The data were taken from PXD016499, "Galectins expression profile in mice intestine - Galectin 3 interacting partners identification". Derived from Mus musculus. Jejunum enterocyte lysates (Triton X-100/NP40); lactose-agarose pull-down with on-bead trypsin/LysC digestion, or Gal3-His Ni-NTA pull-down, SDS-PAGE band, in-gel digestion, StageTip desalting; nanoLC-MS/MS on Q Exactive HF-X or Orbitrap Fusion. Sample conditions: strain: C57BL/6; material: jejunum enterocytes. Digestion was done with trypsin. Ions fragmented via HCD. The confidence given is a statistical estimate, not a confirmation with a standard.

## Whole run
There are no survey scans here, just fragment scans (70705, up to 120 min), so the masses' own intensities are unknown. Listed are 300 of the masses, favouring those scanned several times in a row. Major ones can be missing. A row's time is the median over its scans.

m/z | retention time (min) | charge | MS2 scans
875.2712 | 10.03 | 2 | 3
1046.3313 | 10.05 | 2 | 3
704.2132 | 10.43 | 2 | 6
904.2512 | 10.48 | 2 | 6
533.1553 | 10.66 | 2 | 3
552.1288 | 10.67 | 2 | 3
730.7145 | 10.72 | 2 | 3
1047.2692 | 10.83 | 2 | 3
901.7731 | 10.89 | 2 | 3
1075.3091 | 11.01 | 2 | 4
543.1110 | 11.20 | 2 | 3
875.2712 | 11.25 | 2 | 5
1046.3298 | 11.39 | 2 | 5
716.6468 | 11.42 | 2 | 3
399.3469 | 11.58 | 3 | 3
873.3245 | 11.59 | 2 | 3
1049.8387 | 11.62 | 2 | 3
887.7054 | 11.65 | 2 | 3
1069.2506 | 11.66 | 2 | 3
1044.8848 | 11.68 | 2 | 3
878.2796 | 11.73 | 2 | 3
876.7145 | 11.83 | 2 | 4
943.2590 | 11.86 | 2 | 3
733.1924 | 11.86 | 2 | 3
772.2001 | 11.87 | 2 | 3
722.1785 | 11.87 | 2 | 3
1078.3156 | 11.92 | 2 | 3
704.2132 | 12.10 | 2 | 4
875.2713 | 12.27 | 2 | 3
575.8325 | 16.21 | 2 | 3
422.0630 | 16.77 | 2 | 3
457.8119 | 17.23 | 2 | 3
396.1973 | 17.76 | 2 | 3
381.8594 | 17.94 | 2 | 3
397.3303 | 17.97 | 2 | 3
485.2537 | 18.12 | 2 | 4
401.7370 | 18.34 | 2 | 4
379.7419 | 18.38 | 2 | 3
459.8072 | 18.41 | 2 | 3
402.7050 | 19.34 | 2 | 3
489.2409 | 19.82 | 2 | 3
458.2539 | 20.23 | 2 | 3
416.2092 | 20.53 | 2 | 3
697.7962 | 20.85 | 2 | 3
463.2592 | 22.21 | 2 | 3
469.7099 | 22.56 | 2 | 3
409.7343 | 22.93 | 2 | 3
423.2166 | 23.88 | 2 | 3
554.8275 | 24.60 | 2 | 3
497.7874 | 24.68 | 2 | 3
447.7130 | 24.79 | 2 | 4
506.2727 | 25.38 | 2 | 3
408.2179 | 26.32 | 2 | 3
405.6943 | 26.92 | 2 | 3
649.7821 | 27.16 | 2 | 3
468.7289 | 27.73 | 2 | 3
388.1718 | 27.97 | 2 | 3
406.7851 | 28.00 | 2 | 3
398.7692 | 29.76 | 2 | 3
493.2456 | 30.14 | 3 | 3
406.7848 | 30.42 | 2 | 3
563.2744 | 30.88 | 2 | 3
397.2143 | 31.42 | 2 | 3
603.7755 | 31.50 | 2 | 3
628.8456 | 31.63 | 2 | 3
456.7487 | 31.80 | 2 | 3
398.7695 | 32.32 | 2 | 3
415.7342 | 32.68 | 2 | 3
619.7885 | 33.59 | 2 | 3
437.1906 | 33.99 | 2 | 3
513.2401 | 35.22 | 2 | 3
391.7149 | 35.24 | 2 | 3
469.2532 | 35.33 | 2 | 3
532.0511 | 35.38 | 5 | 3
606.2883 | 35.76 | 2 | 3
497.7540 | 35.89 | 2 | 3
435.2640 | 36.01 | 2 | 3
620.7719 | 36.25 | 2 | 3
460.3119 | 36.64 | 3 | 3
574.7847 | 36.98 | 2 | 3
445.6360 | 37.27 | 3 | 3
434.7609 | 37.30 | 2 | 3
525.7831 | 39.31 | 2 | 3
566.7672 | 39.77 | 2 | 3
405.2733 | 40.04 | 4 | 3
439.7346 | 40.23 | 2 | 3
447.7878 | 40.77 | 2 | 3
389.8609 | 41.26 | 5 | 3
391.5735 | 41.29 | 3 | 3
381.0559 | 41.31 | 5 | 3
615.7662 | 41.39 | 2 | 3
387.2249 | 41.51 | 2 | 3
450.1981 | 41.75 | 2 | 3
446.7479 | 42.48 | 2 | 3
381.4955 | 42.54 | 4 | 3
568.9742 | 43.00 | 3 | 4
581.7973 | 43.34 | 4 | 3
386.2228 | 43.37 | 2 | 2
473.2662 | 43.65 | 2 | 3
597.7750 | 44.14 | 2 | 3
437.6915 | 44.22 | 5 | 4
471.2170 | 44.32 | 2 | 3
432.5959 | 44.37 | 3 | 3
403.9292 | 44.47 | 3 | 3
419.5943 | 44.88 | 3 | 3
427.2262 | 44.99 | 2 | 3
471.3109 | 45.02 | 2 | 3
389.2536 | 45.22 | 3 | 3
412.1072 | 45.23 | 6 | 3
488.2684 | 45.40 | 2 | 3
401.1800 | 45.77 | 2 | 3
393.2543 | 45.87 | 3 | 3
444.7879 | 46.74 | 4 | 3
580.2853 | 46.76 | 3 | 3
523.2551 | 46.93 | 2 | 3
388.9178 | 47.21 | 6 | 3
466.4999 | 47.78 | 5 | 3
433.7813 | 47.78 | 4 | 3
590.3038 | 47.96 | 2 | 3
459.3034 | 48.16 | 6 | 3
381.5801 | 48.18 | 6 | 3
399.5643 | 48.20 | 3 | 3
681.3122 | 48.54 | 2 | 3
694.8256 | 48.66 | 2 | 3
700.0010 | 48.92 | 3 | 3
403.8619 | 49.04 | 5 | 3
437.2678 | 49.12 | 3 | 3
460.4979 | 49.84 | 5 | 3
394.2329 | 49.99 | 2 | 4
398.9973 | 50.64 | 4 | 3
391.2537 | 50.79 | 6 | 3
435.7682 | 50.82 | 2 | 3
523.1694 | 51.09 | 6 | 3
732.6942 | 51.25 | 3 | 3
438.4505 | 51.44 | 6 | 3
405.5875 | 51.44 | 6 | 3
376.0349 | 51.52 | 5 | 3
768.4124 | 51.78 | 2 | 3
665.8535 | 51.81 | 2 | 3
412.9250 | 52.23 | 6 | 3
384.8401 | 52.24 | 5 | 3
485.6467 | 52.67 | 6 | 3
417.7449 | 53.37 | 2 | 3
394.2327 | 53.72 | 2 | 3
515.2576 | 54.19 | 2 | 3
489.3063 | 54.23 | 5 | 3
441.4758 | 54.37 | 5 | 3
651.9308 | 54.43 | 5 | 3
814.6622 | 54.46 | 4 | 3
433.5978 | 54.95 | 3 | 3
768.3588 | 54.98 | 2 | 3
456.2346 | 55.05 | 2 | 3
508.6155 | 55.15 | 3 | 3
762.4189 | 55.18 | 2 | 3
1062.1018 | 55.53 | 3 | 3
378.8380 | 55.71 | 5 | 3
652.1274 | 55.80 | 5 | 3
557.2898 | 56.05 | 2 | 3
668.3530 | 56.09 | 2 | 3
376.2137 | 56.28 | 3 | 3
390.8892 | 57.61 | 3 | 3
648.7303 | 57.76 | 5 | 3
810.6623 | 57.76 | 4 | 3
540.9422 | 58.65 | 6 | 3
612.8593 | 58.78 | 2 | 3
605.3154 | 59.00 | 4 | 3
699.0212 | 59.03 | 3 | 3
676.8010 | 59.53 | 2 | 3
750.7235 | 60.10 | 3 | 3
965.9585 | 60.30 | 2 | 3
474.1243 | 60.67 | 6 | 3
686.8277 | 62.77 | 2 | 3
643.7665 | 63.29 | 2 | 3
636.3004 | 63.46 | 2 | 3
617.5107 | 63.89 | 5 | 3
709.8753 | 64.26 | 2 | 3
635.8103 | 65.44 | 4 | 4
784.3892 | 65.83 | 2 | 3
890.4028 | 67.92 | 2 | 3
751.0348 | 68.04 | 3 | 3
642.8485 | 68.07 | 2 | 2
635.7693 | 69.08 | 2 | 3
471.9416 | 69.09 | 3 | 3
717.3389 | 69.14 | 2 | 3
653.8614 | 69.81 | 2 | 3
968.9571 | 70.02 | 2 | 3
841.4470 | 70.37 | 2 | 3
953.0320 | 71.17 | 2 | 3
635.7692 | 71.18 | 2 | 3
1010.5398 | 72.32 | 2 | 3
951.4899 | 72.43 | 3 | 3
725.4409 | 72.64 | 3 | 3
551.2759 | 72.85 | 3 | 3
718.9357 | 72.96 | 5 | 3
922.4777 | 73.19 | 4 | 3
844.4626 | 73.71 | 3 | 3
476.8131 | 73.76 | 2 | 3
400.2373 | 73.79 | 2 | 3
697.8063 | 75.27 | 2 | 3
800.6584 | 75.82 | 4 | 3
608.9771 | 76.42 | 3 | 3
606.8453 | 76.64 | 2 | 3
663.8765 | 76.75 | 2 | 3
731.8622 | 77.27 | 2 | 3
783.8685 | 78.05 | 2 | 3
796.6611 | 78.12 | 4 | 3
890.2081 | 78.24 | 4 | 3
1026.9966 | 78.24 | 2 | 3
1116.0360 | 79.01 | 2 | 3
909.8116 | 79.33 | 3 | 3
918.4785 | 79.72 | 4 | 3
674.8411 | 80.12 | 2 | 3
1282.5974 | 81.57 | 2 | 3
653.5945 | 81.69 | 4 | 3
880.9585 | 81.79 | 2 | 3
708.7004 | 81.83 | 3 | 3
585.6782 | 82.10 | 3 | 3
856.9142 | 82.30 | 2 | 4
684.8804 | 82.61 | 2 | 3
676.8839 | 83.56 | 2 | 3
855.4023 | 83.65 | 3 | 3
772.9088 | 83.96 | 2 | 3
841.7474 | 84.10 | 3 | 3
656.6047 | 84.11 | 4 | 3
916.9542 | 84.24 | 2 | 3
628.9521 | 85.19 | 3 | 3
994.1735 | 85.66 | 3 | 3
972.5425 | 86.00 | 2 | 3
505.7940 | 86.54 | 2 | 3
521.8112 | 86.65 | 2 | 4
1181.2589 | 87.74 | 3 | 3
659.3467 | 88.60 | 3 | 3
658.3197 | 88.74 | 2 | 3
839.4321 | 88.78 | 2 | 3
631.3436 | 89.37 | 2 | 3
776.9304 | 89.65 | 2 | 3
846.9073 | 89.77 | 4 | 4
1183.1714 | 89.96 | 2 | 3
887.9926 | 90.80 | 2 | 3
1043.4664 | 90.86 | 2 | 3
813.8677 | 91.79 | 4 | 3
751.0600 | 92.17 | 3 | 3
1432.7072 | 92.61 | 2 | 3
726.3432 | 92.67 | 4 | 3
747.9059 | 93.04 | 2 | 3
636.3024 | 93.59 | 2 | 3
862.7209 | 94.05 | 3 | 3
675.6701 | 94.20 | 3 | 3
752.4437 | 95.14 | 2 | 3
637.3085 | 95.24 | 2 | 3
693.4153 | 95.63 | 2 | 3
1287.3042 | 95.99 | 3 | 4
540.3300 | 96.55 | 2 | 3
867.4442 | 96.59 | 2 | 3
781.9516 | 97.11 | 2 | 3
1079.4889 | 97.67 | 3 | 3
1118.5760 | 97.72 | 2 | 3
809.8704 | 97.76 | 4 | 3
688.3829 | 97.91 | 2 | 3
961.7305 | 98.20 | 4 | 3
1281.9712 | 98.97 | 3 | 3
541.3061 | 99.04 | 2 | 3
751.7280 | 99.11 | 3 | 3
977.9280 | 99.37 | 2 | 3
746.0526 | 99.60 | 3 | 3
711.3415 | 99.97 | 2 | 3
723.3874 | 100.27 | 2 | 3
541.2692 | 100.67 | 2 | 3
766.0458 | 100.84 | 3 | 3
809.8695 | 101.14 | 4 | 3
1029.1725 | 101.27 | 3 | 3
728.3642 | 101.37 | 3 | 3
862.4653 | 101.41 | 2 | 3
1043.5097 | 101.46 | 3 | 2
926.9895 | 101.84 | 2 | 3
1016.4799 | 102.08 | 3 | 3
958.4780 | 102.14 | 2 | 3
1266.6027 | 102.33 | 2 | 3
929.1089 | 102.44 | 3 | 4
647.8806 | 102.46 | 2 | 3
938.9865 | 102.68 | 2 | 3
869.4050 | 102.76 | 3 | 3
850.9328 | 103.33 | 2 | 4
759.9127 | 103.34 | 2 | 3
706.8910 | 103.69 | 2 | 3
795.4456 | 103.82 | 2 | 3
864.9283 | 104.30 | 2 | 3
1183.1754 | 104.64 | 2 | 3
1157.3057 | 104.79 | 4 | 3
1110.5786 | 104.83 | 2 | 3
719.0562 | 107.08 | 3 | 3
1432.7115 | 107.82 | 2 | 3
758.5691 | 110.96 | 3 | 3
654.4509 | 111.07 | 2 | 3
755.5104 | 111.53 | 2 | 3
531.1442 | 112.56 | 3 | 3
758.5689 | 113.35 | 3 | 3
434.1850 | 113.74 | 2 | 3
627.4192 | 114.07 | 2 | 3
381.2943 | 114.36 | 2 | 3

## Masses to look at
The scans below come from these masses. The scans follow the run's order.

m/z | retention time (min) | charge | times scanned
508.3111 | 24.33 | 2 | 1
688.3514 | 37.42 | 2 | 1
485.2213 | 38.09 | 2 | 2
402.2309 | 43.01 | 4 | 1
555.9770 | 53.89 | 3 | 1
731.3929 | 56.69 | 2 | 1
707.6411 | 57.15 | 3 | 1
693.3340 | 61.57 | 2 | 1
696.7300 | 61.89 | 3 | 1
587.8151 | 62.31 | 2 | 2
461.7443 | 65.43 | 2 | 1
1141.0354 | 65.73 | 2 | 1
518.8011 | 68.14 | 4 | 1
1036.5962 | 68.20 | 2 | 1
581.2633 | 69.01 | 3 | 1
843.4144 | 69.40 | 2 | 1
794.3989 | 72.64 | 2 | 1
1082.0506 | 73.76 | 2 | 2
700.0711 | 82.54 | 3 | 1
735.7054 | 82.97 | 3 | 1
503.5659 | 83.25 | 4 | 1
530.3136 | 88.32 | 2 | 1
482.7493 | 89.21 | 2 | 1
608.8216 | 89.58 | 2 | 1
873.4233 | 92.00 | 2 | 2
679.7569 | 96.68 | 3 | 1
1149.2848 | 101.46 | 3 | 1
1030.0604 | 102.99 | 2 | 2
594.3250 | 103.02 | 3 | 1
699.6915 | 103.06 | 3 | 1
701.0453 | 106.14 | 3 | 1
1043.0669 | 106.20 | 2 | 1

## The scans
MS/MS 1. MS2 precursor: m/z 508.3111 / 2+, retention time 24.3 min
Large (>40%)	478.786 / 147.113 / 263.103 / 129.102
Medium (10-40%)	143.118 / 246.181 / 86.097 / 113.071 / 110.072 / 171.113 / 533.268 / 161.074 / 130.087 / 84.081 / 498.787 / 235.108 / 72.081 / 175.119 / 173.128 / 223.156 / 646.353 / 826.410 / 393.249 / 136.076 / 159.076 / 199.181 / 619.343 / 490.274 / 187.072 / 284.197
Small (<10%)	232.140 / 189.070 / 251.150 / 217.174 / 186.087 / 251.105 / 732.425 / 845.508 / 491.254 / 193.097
Assignments:
m/z 147.11: y1
m/z 619.34: y5
m/z 732.43: y6
m/z 845.51: y7
m/z 171.11: b2
m/z 284.20: b3
m/z 129.10: y1-H2O
m/z 130.09: y1-NH3
m/z 143.12: a2
m/z 72.08: imm. V
m/z 84.08: imm. K-NH3
m/z 86.10: imm. L/I
Plausible peptides:
1. AVLLTQDKK	99%

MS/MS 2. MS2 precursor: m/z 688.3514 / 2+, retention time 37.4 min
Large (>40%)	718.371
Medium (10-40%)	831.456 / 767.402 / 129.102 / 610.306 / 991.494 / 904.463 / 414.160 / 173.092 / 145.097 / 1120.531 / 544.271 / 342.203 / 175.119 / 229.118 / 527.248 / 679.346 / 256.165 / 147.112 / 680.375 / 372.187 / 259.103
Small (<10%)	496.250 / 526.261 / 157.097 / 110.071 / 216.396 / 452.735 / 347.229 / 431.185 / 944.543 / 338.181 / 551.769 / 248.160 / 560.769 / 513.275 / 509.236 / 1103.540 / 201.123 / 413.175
Assignments:
m/z 175.12: y1
m/z 680.38: y6
m/z 767.40: y7
m/z 904.46: y8
m/z 452.74: y8^2
m/z 991.49: y9
m/z 496.25: y9^2
m/z 1120.53: y10
m/z 560.77: y10^2
m/z 610.31: y11^2
m/z 157.10: b2
m/z 256.17: b3
m/z 551.77: y10-H2O^2
m/z 129.10: a2
m/z 679.35: prec-H2O^2
m/z 110.07: imm. H
Plausible peptides:
1. GVVESHSSFGTLR	99%

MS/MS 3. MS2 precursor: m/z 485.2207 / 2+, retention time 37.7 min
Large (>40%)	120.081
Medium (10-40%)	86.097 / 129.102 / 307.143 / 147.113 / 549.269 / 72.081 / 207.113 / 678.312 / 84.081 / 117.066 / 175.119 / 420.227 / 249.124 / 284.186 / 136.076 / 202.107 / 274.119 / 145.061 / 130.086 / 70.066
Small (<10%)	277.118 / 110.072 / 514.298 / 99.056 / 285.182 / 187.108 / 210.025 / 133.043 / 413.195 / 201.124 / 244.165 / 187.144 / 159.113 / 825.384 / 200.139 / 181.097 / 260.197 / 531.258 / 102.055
Assignments:
m/z 147.11: y1
m/z 307.14: y2
m/z 420.23: y3
m/z 549.27: y4
m/z 678.31: y5
m/z 825.38: y6
m/z 413.20: y6^2
m/z 145.06: b2
m/z 129.10: y1-H2O
m/z 130.09: y1-NH3
m/z 531.26: y4-H2O
m/z 274.12: b3-H2O
m/z 117.07: a2
m/z 249.12: FE-CO internal
m/z 277.12: FE internal
m/z 84.08: imm. K-NH3
m/z 86.10: imm. L/I
m/z 102.06: imm. E
m/z 120.08: imm. F
m/z 133.04: imm. C(cam)
Plausible peptides:
1. GSFEELC[Carbamidomethyl]K	99%

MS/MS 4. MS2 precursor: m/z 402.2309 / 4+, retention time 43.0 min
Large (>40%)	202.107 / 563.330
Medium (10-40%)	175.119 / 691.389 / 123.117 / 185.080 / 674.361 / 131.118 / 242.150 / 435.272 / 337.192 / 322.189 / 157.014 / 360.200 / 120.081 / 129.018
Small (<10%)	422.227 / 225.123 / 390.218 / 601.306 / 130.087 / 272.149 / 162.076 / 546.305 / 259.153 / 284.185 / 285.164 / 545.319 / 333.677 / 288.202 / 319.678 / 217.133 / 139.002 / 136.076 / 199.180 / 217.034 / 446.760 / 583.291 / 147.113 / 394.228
Assignments:
m/z 175.12: y1
m/z 360.20: y3
m/z 601.31: y6
m/z 285.16: b2
m/z 422.23: b3
m/z 333.68: b5^2
m/z 390.22: b6^2
m/z 446.76: b7^2
m/z 583.29: y6-H2O
m/z 394.23: a3
m/z 120.08: imm. F
Plausible peptides:
1. QRHPFLLLGT[Dehydrated]TANR	45%
2. QRHPFLLLGTT[Dehydrated]ANR	45%
Same sequence; the site is what is uncertain.

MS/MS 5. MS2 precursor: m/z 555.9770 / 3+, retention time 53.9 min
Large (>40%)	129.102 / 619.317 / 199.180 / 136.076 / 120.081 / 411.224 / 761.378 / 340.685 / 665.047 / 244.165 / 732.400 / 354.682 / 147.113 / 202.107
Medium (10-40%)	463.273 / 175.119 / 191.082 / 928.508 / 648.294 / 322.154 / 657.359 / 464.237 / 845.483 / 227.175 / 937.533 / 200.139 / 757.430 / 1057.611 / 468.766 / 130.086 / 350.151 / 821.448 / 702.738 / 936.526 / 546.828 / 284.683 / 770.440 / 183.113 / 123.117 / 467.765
Assignments:
m/z 175.12: y1
m/z 619.32: y6
m/z 732.40: y7
m/z 845.48: y8
m/z 464.24: b3
m/z 354.68: b5^2
m/z 821.45: b6
m/z 411.22: b6^2
m/z 467.77: b7^2
m/z 120.08: imm. F
Plausible peptides:
1. [Acetyl]-QRHPFLLLGTTANR	30%

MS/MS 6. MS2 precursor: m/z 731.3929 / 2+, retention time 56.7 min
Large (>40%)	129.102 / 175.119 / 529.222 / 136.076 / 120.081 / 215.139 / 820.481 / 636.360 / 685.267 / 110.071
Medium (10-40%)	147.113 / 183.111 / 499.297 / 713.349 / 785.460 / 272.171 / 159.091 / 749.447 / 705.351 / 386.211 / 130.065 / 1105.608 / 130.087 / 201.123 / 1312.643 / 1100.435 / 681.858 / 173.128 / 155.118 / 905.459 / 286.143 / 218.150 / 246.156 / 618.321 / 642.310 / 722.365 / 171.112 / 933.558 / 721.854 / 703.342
Assignments:
m/z 175.12: y1
m/z 272.17: y2
m/z 386.21: y3
m/z 499.30: y4
m/z 636.36: y5
m/z 749.45: y6
m/z 820.48: y7
m/z 933.56: y8
m/z 1105.61: y10
m/z 183.11: b2
m/z 529.22: b6
m/z 642.31: b7
m/z 713.35: b8
m/z 155.12: a2
m/z 110.07: imm. H
Plausible peptides:
1. [Delta:H(2)C(2)]-VGSSGDIALHLNPR	70%

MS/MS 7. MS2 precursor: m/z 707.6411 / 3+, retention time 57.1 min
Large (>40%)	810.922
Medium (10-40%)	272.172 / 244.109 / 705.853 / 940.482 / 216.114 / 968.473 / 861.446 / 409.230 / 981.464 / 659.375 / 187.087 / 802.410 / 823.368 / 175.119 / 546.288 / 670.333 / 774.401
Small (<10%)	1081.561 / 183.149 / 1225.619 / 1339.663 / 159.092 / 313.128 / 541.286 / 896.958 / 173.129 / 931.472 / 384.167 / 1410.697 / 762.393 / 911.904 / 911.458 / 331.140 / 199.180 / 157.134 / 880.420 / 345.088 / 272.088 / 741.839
Assignments:
m/z 175.12: y1
m/z 880.42: y7
m/z 981.46: y8
m/z 741.84: y13^2
m/z 823.37: y14^2
m/z 345.09: b3-H2O
Plausible peptides:
1. DC[Carbamidomethyl]SIYGEDTVTDEEGKFR	90%

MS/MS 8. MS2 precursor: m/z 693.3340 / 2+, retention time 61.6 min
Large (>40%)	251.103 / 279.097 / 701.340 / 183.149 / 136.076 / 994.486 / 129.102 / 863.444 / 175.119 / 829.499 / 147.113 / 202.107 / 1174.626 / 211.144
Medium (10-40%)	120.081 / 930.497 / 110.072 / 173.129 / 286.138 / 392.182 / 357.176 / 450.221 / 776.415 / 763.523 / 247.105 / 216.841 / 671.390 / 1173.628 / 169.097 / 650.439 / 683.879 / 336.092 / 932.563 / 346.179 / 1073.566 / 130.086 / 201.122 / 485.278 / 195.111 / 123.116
Assignments:
m/z 147.11: y1
m/z 450.22: y4
m/z 776.42: y8
m/z 863.44: y9
m/z 994.49: y10
m/z 279.10: b2
m/z 392.18: b3
m/z 129.10: y1-H2O
m/z 130.09: y1-NH3
m/z 251.10: a2
m/z 136.08: imm. Y
Plausible peptides:
1. DYIMSGGLVSSEK	99%

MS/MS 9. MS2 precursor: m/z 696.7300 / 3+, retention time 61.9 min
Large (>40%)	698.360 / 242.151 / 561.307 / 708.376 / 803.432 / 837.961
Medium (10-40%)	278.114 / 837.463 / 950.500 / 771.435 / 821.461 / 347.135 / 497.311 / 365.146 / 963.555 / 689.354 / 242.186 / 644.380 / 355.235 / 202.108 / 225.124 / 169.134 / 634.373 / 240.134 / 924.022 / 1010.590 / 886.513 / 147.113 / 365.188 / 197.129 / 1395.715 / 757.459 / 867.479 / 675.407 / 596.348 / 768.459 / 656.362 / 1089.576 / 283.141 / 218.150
Assignments:
m/z 147.11: y1
m/z 218.15: y2
m/z 365.19: y3
m/z 561.31: y5
m/z 708.38: y6
m/z 821.46: y7
m/z 950.50: y8
m/z 803.43: y14^2
m/z 867.48: y15^2
m/z 924.02: y16^2
m/z 242.15: b2
m/z 355.24: b3
m/z 768.46: b7
m/z 1010.59: b9
m/z 634.37: b11^2
m/z 497.31: y5-CH4SO
m/z 644.38: y6-CH4SO
m/z 757.46: y7-CH4SO
m/z 771.44: y14-CH4SO^2
m/z 225.12: b2-NH3
m/z 169.13: PV-CO internal
m/z 197.13: PV internal
m/z 242.19: LK internal
m/z 656.36: PTSIEK internal
Plausible peptides:
1. IQLKPTSIEKEIFPVM[Oxidation]AK	99%

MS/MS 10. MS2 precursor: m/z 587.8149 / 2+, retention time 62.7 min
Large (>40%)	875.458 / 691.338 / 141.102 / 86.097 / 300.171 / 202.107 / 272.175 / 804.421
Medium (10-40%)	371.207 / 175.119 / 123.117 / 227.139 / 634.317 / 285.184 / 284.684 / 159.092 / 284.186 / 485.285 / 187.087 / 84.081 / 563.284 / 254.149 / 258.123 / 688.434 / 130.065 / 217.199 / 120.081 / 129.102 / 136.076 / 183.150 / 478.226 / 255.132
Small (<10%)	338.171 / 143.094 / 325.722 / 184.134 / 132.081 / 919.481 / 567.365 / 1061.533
Assignments:
m/z 175.12: y1
m/z 478.23: y4
m/z 634.32: y6
m/z 691.34: y7
m/z 804.42: y8
m/z 875.46: y9
m/z 1061.53: y10
m/z 300.17: b2
m/z 371.21: b3
m/z 272.18: a2
m/z 258.12: WA internal
m/z 86.10: imm. L/I
m/z 159.09: imm. W
Plausible peptides:
1. IWALGGVTSDR	99%

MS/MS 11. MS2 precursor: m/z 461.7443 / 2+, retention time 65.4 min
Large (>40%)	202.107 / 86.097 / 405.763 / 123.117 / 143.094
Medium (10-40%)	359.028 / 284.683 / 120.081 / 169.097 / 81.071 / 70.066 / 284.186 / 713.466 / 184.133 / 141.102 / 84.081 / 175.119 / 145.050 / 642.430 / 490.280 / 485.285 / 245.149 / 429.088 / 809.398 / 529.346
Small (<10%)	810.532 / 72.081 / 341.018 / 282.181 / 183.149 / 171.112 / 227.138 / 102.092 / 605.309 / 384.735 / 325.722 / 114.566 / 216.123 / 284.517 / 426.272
Assignments:
m/z 175.12: y1
m/z 490.28: y4
m/z 605.31: y5
m/z 809.40: y7
m/z 171.11: b2
m/z 86.10: imm. L/I
m/z 120.08: imm. F
Plausible peptides:
1. IGFDAIMR	98%
Probable co-eluting peptide: IPALQILR [z=2] - b3 282.18, y4 529.35, y5 642.43, y6 713.47

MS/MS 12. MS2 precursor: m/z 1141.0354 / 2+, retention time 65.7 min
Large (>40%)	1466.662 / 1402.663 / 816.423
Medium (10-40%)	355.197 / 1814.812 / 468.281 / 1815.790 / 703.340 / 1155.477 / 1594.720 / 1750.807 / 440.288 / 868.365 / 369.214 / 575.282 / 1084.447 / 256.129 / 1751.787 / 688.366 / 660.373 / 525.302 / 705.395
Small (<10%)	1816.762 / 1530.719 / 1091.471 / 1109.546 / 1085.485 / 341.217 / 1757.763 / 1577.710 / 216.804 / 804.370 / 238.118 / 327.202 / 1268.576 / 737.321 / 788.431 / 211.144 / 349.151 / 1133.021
Assignments:
m/z 660.37: y6
m/z 256.13: b3
m/z 1466.66: y14-NH3
m/z 238.12: b3-H2O
Plausible peptides:
1. SAPEGLGDAHGDADRGDLSGDLR	25%
2. MC[Carbamidomethyl]GNTMSVPLLTDAATVSGAER	20%
Another sequence also explains some of the peaks.

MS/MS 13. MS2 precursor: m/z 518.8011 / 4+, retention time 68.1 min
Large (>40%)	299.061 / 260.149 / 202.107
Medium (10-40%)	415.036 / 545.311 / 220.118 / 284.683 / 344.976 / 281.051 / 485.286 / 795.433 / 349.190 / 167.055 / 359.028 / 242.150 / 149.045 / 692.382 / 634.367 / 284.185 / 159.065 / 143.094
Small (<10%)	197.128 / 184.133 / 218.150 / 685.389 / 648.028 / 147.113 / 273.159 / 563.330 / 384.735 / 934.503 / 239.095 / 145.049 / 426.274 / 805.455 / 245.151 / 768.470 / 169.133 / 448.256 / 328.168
Compared with scan 9, the neutral mass is about 15.99 Da lighter. Shared peaks include that scan's b2, b11^2, y1 and y2. Shifted by that mass, divided by the ion's charge: that scan's y3 to 349.19, y5 to 545.31, y6 to 692.38, y8 to 934.50, y14^2 to 795.43.
Assignments:
m/z 147.11: y1
m/z 218.15: y2
m/z 349.19: y3
m/z 448.26: y4
m/z 545.31: y5
m/z 273.16: y5^2
m/z 692.38: y6
m/z 934.50: y8
m/z 795.43: y14^2
m/z 242.15: b2
m/z 384.74: b7^2
m/z 634.37: b11^2
m/z 328.17: PVM internal
Plausible peptides:
1. IQLKPTSIEKEIFPVMAK	99%

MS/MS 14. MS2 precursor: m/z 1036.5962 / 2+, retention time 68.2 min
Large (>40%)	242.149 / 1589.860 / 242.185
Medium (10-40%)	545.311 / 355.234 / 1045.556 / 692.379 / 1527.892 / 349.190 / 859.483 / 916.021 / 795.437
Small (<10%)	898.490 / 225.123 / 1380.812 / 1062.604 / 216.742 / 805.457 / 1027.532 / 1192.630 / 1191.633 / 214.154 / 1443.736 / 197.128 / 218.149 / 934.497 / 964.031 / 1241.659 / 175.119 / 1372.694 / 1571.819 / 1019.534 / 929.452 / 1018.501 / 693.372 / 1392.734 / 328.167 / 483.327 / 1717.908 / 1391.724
The same neutral mass as scan 13, in a different charge state and at about the same time. Shared peaks include scan 13's b2, y2, y3, y5, y6, y8 and y14^2.
Assignments:
m/z 218.15: y2
m/z 349.19: y3
m/z 545.31: y5
m/z 692.38: y6
m/z 805.46: y7
m/z 934.50: y8
m/z 1062.60: y9
m/z 1191.63: y10
m/z 1589.86: y14
m/z 795.44: y14^2
m/z 859.48: y15^2
m/z 916.02: y16^2
m/z 242.15: b2
m/z 355.23: b3
m/z 483.33: b4
m/z 1380.81: b12
m/z 1527.89: b13
m/z 225.12: b2-NH3
m/z 214.15: a2
m/z 197.13: PV internal
m/z 242.19: LK internal
m/z 328.17: PVM internal
m/z 1192.63: y10 isotope
Plausible peptides:
1. IQLKPTSIEKEIFPVMAK	99%

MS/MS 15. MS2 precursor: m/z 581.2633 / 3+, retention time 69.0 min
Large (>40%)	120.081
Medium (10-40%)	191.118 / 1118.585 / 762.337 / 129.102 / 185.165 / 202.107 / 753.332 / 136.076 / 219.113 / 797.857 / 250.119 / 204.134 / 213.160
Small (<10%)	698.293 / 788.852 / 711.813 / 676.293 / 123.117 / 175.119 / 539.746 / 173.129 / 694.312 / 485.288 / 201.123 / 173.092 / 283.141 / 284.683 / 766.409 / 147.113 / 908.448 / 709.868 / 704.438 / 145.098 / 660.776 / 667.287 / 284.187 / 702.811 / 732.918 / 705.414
Assignments:
m/z 147.11: y1
m/z 204.13: y2
m/z 676.29: y12^2
m/z 711.81: y13^2
m/z 762.34: y14^2
m/z 797.86: y15^2
m/z 219.11: b2
m/z 129.10: y1-H2O
m/z 667.29: y12-H2O^2
m/z 702.81: y13-H2O^2
m/z 753.33: y14-H2O^2
m/z 788.85: y15-H2O^2
m/z 191.12: a2
m/z 145.10: AT-CO internal
m/z 173.09: AT internal
m/z 120.08: imm. F
m/z 136.08: imm. Y
Plausible peptides:
1. FATASADGQIFIYDGK with a calcium ion in place of two protons (+37.947 Da) (unlocalised)	40%

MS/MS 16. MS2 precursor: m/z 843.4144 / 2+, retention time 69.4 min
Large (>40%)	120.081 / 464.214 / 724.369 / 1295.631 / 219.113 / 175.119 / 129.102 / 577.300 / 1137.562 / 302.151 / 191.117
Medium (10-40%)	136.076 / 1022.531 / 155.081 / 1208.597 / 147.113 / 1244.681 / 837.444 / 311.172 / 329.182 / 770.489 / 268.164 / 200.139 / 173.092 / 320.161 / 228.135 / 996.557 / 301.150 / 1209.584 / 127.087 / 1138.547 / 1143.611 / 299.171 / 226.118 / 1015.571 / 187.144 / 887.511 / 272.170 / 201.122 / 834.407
Assignments:
m/z 147.11: y1
m/z 301.15: y3
m/z 464.21: y4
m/z 577.30: y5
m/z 724.37: y6
m/z 837.44: y7
m/z 1022.53: y9
m/z 1137.56: y10
m/z 1208.60: y11
m/z 1295.63: y12
m/z 219.11: b2
m/z 320.16: b3
m/z 129.10: y1-H2O
m/z 302.15: b3-H2O
m/z 191.12: a2
m/z 834.41: prec-H2O^2
m/z 155.08: AT-H2O internal
m/z 173.09: AT internal
m/z 299.17: GQI internal
m/z 120.08: imm. F
m/z 136.08: imm. Y
Plausible peptides:
1. FATASADGQIFIYD[Dehydrated]GK	85%

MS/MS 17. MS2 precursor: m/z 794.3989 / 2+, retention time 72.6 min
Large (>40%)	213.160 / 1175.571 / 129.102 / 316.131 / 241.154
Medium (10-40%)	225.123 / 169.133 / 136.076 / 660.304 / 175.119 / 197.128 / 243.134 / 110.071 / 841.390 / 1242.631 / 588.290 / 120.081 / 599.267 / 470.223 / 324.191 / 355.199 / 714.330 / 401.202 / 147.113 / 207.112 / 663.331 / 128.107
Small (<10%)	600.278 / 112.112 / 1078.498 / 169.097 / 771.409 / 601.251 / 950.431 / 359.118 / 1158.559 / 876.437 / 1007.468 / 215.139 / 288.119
Assignments: no assignments
Plausible peptides: unassigned

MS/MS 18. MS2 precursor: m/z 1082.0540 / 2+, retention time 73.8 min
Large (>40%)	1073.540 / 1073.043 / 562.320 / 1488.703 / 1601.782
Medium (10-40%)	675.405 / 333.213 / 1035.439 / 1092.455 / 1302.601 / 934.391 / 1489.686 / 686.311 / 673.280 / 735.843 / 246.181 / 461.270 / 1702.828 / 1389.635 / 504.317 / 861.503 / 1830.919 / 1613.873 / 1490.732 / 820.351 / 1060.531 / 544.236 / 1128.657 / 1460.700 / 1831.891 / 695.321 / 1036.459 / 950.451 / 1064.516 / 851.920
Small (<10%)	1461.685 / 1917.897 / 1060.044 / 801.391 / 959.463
Assignments:
m/z 246.18: y2
m/z 333.21: y3
m/z 461.27: y4
m/z 562.32: y5
m/z 675.41: y6
m/z 861.50: y8
m/z 1128.66: y11
m/z 544.24: b4
m/z 673.28: b5
m/z 820.35: b6
m/z 934.39: b7
m/z 1035.44: b8
m/z 1092.46: b9
m/z 1302.60: b11
m/z 1389.64: b12
m/z 695.32: b12^2
m/z 1488.70: b13
m/z 1601.78: b14
m/z 801.39: b14^2
m/z 1702.83: b15
m/z 851.92: b15^2
m/z 1917.90: b17
m/z 959.46: b17^2
m/z 686.31: b12-H2O^2
m/z 735.84: b13-H2O^2
m/z 950.45: b17-H2O^2
m/z 1460.70: a13
m/z 1073.04: prec-H2O^2
m/z 1073.54: prec-NH3^2
Plausible peptides:
1. REEEEFNTGPLSVLTQSVK	99%

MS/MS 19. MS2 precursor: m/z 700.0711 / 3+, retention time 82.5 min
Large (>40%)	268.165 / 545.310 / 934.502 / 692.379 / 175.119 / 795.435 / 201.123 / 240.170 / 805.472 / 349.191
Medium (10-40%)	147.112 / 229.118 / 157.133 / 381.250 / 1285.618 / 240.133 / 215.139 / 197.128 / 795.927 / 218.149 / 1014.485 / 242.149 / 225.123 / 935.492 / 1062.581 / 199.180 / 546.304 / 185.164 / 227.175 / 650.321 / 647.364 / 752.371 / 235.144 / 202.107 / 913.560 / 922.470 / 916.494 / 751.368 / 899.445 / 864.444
Against scan 14, this peptide measures about 26.01 Da heavier. Shared peaks include that scan's y2, y3, y5, y6, y7, y8, y9 and y14^2. Moved by the same mass: that scan's b2 to 268.17, b3 to 381.25.
Assignments:
m/z 147.11: y1
m/z 218.15: y2
m/z 349.19: y3
m/z 545.31: y5
m/z 692.38: y6
m/z 805.47: y7
m/z 934.50: y8
m/z 1062.58: y9
m/z 795.44: y14^2
m/z 268.17: b2
m/z 381.25: b3
m/z 647.36: b11^2
m/z 201.12: y2-NH3
m/z 916.49: y8-H2O
m/z 240.17: a2
m/z 197.13: PV internal
m/z 242.15: QL internal
Plausible peptides:
1. [Delta:H(2)C(2)]-IQLKPTSIEKEIFPVMAK	85%

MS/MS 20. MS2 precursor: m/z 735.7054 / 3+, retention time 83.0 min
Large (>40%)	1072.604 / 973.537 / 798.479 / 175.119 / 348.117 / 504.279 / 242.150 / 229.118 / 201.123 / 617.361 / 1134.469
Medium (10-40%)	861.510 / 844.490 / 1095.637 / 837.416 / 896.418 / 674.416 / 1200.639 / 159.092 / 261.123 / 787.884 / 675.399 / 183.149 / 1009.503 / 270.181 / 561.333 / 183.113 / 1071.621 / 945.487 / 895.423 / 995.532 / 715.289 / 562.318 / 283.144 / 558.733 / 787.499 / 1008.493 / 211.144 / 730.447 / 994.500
Assignments:
m/z 562.32: y5
m/z 675.40: y6
m/z 861.51: y8
m/z 1071.62: y10
m/z 715.29: b5
m/z 1134.47: b9
m/z 844.49: y8-NH3
m/z 558.73: b9-H2O^2
Plausible peptides:
1. [Acetyl]-REEEEFNTGPLSVLTQSVK	25%

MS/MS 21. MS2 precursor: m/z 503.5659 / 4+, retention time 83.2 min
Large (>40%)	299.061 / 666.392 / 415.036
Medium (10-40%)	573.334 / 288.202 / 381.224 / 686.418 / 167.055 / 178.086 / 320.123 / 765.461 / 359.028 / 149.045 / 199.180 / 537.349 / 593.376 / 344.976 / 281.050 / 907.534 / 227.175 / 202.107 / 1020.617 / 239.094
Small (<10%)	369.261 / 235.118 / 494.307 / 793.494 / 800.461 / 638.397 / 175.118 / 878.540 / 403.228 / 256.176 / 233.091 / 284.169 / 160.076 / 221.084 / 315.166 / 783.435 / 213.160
Assignments:
m/z 284.17: y2
m/z 381.22: y3
m/z 494.31: y4
m/z 593.38: y5
m/z 793.49: y7
m/z 907.53: y8
m/z 1020.62: y9
m/z 256.18: b2
m/z 369.26: b3
m/z 537.35: b5
m/z 666.39: b6
m/z 765.46: b7
m/z 878.54: b8
m/z 638.40: a6
m/z 315.17: LNS internal
Plausible peptides:
1. VRIPAEVLILNSIVLPHK	99%

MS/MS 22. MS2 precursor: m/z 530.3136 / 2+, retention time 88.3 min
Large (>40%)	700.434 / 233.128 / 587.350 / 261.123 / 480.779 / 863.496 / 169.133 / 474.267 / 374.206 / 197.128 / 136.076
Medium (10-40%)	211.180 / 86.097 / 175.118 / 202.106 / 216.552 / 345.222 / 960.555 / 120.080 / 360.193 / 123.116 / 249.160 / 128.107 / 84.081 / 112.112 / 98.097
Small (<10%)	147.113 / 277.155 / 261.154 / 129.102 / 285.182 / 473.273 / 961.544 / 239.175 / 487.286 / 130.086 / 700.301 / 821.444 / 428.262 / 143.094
Assignments:
m/z 175.12: y1
m/z 345.22: y3
m/z 474.27: y4
m/z 587.35: y5
m/z 700.43: y6
m/z 863.50: y7
m/z 960.56: y8
m/z 480.78: y8^2
m/z 197.13: b2
m/z 360.19: b3
m/z 473.27: b4
m/z 169.13: a2
m/z 233.13: PY-CO internal
m/z 249.16: YL-CO internal
m/z 261.12: PY internal
m/z 277.16: YL internal
m/z 374.21: PYL internal
m/z 86.10: imm. L/I
m/z 136.08: imm. Y
Plausible peptides:
1. VPYLIEAVR	99%

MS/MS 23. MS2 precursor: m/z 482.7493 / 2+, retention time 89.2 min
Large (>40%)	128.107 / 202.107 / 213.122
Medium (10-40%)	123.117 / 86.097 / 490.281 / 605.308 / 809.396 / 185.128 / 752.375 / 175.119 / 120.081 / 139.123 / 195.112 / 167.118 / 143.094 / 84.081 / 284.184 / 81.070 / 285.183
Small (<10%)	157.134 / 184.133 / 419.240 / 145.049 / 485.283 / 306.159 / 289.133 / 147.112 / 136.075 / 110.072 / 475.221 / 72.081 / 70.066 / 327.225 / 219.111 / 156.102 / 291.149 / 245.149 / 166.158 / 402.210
Compared with scan 11, this peptide measures about 42.01 Da heavier. Shared peaks include scan 11's y1, y4, y5 and y7. Moved by the same mass: that scan's b2 to 213.12.
Assignments:
m/z 175.12: y1
m/z 306.16: y2
m/z 419.24: y3
m/z 490.28: y4
m/z 605.31: y5
m/z 752.38: y6
m/z 809.40: y7
m/z 156.10: b1
m/z 213.12: b2
m/z 475.22: b4
m/z 289.13: y2-NH3
m/z 195.11: b2-H2O
m/z 128.11: a1
m/z 185.13: a2
m/z 86.10: imm. L/I
m/z 120.08: imm. F
Plausible peptides:
1. [Acetyl]-IGFDAIMR	85%

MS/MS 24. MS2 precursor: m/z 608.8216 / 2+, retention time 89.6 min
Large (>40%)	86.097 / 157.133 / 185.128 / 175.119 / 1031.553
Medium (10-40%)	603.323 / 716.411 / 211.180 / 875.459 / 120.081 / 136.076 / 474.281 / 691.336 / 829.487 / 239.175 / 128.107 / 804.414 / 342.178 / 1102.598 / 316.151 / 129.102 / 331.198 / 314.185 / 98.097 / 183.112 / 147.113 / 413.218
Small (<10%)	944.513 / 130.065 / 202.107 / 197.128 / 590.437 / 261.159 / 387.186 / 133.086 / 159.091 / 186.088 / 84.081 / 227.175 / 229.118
Assignments:
m/z 175.12: y1
m/z 691.34: y7
m/z 804.41: y8
m/z 875.46: y9
m/z 342.18: b2
m/z 413.22: b3
m/z 128.11: a1
m/z 314.19: a2
m/z 86.10: imm. L/I
m/z 159.09: imm. W
Plausible peptides:
1. [Acetyl]-IWALGGVTSDR	35%

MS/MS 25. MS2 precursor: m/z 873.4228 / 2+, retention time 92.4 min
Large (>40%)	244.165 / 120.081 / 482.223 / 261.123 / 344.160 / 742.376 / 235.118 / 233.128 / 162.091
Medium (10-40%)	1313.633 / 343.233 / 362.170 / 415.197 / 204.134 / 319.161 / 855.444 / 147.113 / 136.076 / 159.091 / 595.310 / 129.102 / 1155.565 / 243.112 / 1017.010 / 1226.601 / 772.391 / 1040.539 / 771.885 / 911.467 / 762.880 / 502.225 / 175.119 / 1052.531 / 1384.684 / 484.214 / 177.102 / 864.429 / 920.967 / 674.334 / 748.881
Assignments:
m/z 147.11: y1
m/z 204.13: y2
m/z 319.16: y3
m/z 482.22: y4
m/z 595.31: y5
m/z 742.38: y6
m/z 1040.54: y9
m/z 1155.57: y10
m/z 1226.60: y11
m/z 1313.63: y12
m/z 1384.68: y13
m/z 261.12: b2
m/z 362.17: b3
m/z 129.10: y1-H2O
m/z 243.11: b2-H2O
m/z 344.16: b3-H2O
m/z 415.20: b4-H2O
m/z 502.23: b5-H2O
m/z 162.09: a1
m/z 233.13: a2
m/z 120.08: imm. F
m/z 136.08: imm. Y
Plausible peptides:
1. [Acetyl]-FATASADGQIFIYDGK	85%

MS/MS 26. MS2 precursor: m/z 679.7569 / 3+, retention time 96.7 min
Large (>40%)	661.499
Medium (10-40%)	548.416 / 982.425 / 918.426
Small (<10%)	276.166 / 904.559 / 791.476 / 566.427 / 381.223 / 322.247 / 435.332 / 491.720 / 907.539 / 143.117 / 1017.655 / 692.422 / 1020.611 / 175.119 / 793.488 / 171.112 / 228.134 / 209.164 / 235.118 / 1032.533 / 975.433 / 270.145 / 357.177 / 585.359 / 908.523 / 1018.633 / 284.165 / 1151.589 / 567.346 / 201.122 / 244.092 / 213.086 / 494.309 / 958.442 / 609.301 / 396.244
Assignments:
m/z 381.22: y3
m/z 494.31: y4
m/z 793.49: y7
m/z 907.54: y8
m/z 1020.61: y9
m/z 567.35: y10^2
m/z 692.42: b6
m/z 791.48: b7
m/z 396.24: b7^2
m/z 904.56: b8
m/z 1017.66: b9
Plausible peptides:
1. [Delta:H(2)C(2)]-VRIPAEVLILNSIVLPHK	30%

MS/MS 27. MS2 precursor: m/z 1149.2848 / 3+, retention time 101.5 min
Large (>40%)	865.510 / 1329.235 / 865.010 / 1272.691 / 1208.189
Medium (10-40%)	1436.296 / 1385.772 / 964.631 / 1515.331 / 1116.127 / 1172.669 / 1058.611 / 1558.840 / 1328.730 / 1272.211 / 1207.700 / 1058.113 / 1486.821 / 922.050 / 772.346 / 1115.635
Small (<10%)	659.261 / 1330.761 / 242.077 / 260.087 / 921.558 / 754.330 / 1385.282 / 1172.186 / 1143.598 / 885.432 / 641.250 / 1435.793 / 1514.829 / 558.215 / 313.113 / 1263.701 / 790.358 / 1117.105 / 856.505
Assignments:
m/z 964.63: y8
m/z 865.01: y15^2
m/z 921.56: y16^2
m/z 1058.11: y18^2
m/z 1115.64: y19^2
m/z 1172.19: y20^2
m/z 1207.70: y21^2
m/z 1272.21: y22^2
m/z 1328.73: y23^2
m/z 1385.28: y24^2
m/z 1435.79: y25^2
m/z 1514.83: y27^2
m/z 260.09: b3
m/z 790.36: b9
m/z 856.51: y15-NH3^2
m/z 1263.70: y22-NH3^2
m/z 242.08: b3-H2O
m/z 313.11: b4-H2O
m/z 558.22: b7-H2O
m/z 659.26: b8-H2O
m/z 772.35: b9-H2O
m/z 885.43: b10-H2O
m/z 1143.60: prec-NH3^3
m/z 865.51: y15^2 isotope
m/z 1058.61: y18^2 isotope
m/z 1116.13: y19^2 isotope
m/z 1515.33: y27^2 isotope
Plausible peptides:
1. DGSASGTTLLEALDC[Carbamidomethyl]ILPPTRPTDKPLRLPLQ	90%

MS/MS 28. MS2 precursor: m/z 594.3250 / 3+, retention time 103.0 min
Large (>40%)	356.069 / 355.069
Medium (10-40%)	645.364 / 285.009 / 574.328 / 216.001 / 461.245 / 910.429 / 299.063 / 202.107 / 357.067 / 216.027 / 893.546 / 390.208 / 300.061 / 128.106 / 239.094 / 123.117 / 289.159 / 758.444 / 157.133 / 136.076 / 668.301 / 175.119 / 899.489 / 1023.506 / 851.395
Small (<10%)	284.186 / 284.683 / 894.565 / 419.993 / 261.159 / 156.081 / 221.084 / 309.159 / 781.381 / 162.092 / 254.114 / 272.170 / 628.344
Assignments:
m/z 175.12: y1
m/z 289.16: y3
m/z 390.21: y4
m/z 461.25: y5
m/z 574.33: y6
m/z 645.36: y7
m/z 758.44: y8
m/z 668.30: b6
m/z 781.38: b7
m/z 910.43: b8
m/z 1023.51: b9
m/z 628.34: y7-NH3
Plausible peptides:
1. [Acetyl]-WVGGPEIELIAIATGGR	85%

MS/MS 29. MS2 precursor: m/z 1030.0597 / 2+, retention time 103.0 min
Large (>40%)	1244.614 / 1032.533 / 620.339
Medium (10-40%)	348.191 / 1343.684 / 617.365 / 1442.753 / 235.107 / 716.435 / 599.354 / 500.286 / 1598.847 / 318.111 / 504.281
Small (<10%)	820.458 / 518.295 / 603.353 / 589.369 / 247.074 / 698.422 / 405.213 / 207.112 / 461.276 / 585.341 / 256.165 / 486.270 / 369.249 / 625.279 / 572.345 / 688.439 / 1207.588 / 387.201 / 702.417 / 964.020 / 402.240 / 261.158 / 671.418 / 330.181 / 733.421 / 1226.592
Assignments:
m/z 620.34: y6
m/z 733.42: y7
m/z 820.46: y8
m/z 1032.53: y10
m/z 1244.61: y12
m/z 1343.68: y13
m/z 1442.75: y14
m/z 1598.85: y16
m/z 235.11: b2
m/z 348.19: b3
m/z 461.28: b4
m/z 518.30: b5
m/z 617.37: b6
m/z 716.44: b7
m/z 1226.59: y12-H2O
m/z 330.18: b3-H2O
m/z 500.29: b5-H2O
m/z 599.35: b6-H2O
m/z 698.42: b7-H2O
m/z 207.11: a2
m/z 589.37: a6
m/z 688.44: a7
m/z 256.17: GVV internal
m/z 261.16: FL internal
m/z 369.25: IGVV internal
m/z 625.28: PDPDSL internal
Plausible peptides:
1. SFLIGVVVPDPDSLPSFAAK	99%

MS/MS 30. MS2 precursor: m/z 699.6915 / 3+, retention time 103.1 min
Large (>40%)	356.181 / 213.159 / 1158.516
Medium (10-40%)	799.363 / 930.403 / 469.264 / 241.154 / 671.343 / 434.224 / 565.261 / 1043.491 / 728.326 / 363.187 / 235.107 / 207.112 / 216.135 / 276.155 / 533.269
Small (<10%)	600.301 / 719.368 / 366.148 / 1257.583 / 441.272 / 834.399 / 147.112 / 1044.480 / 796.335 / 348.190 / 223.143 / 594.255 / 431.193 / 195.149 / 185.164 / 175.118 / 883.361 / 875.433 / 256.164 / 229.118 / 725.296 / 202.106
Assignments: no assignments
Plausible peptides: no peptide assigned

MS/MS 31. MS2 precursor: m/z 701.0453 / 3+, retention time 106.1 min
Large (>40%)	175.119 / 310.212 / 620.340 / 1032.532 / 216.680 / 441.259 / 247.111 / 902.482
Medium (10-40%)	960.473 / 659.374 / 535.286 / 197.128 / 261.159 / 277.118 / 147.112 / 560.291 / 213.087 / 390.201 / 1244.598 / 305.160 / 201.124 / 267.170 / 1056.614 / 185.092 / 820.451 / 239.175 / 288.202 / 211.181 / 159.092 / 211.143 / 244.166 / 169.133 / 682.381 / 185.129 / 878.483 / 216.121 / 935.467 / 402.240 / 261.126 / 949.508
Assignments:
m/z 147.11: y1
m/z 620.34: y6
m/z 820.45: y8
m/z 1032.53: y10
m/z 1244.60: y12
m/z 277.12: b2
m/z 390.20: b3
m/z 659.37: b6
m/z 201.12: y2-NH3
Plausible peptides:
1. [Acetyl]-SFLIGVVVPDPDSLPSFAAK	35%

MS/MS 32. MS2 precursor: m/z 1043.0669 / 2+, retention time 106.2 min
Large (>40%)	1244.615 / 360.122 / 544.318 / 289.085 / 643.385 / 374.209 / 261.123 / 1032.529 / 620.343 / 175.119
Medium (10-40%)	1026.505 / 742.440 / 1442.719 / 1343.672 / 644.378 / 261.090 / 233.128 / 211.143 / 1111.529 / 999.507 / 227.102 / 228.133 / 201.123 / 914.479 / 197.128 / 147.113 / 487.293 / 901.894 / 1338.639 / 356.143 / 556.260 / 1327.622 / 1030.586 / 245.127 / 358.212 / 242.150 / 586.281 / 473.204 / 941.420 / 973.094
Compared with scan 29, this peptide measures about 26.01 Da heavier. Recurring here: that scan's y6, y10, y12 and y13. Shifted by that mass: scan 29's b2 to 261.12, b3 to 374.21, b4 to 487.29, b5 to 544.32, b6 to 643.39.
Assignments:
m/z 147.11: y1
m/z 620.34: y6
m/z 1032.53: y10
m/z 1244.62: y12
m/z 1343.67: y13
m/z 261.12: b2
m/z 374.21: b3
m/z 487.29: b4
m/z 544.32: b5
m/z 643.39: b6
m/z 742.44: b7
m/z 201.12: y2-NH3
m/z 233.13: a2
m/z 197.13: VP internal
m/z 211.14: LP internal
Plausible peptides:
1. [Delta:H(2)C(2)]-SFLIGVVVPDPDSLPSFAAK	90%

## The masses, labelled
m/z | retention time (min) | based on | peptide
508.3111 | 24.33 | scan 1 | AVLLTQDKK
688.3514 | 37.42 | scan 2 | GVVESHSSFGTLR
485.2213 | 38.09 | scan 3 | GSFEELC[Carbamidomethyl]K
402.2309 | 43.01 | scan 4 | QRHPFLLLGT[Dehydrated]TANR (site uncertain)
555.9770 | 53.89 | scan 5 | [Acetyl]-QRHPFLLLGTTANR (only a guess)
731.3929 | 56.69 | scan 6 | [Delta:H(2)C(2)]-VGSSGDIALHLNPR (uncertain)
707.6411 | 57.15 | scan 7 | DC[Carbamidomethyl]SIYGEDTVTDEEGKFR
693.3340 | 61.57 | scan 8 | DYIMSGGLVSSEK
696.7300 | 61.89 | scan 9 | IQLKPTSIEKEIFPVM[Oxidation]AK
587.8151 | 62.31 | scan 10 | IWALGGVTSDR
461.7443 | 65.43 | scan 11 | IGFDAIMR
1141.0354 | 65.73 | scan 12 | SAPEGLGDAHGDADRGDLSGDLR (only a guess)
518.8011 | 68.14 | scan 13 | IQLKPTSIEKEIFPVMAK
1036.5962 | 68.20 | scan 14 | IQLKPTSIEKEIFPVMAK
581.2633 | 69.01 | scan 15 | FATASADGQIFIYDGK with a calcium ion in place of two protons (+37.947 Da); the site is not settled (only a guess)
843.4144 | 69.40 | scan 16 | FATASADGQIFIYD[Dehydrated]GK
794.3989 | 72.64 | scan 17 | unassigned
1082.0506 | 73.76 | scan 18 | REEEEFNTGPLSVLTQSVK
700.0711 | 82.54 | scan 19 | [Delta:H(2)C(2)]-IQLKPTSIEKEIFPVMAK
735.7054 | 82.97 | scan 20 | [Acetyl]-REEEEFNTGPLSVLTQSVK (only a guess)
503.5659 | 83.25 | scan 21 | VRIPAEVLILNSIVLPHK
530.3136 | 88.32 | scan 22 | VPYLIEAVR
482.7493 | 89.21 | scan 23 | [Acetyl]-IGFDAIMR
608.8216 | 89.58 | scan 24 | [Acetyl]-IWALGGVTSDR (only a guess)
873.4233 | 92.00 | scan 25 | [Acetyl]-FATASADGQIFIYDGK
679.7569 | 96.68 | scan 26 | [Delta:H(2)C(2)]-VRIPAEVLILNSIVLPHK (only a guess)
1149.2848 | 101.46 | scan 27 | DGSASGTTLLEALDC[Carbamidomethyl]ILPPTRPTDKPLRLPLQ
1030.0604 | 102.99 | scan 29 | SFLIGVVVPDPDSLPSFAAK
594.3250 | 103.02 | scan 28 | [Acetyl]-WVGGPEIELIAIATGGR
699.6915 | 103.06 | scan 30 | unassigned
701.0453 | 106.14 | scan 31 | [Acetyl]-SFLIGVVVPDPDSLPSFAAK (only a guess)
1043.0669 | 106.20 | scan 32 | [Delta:H(2)C(2)]-SFLIGVVVPDPDSLPSFAAK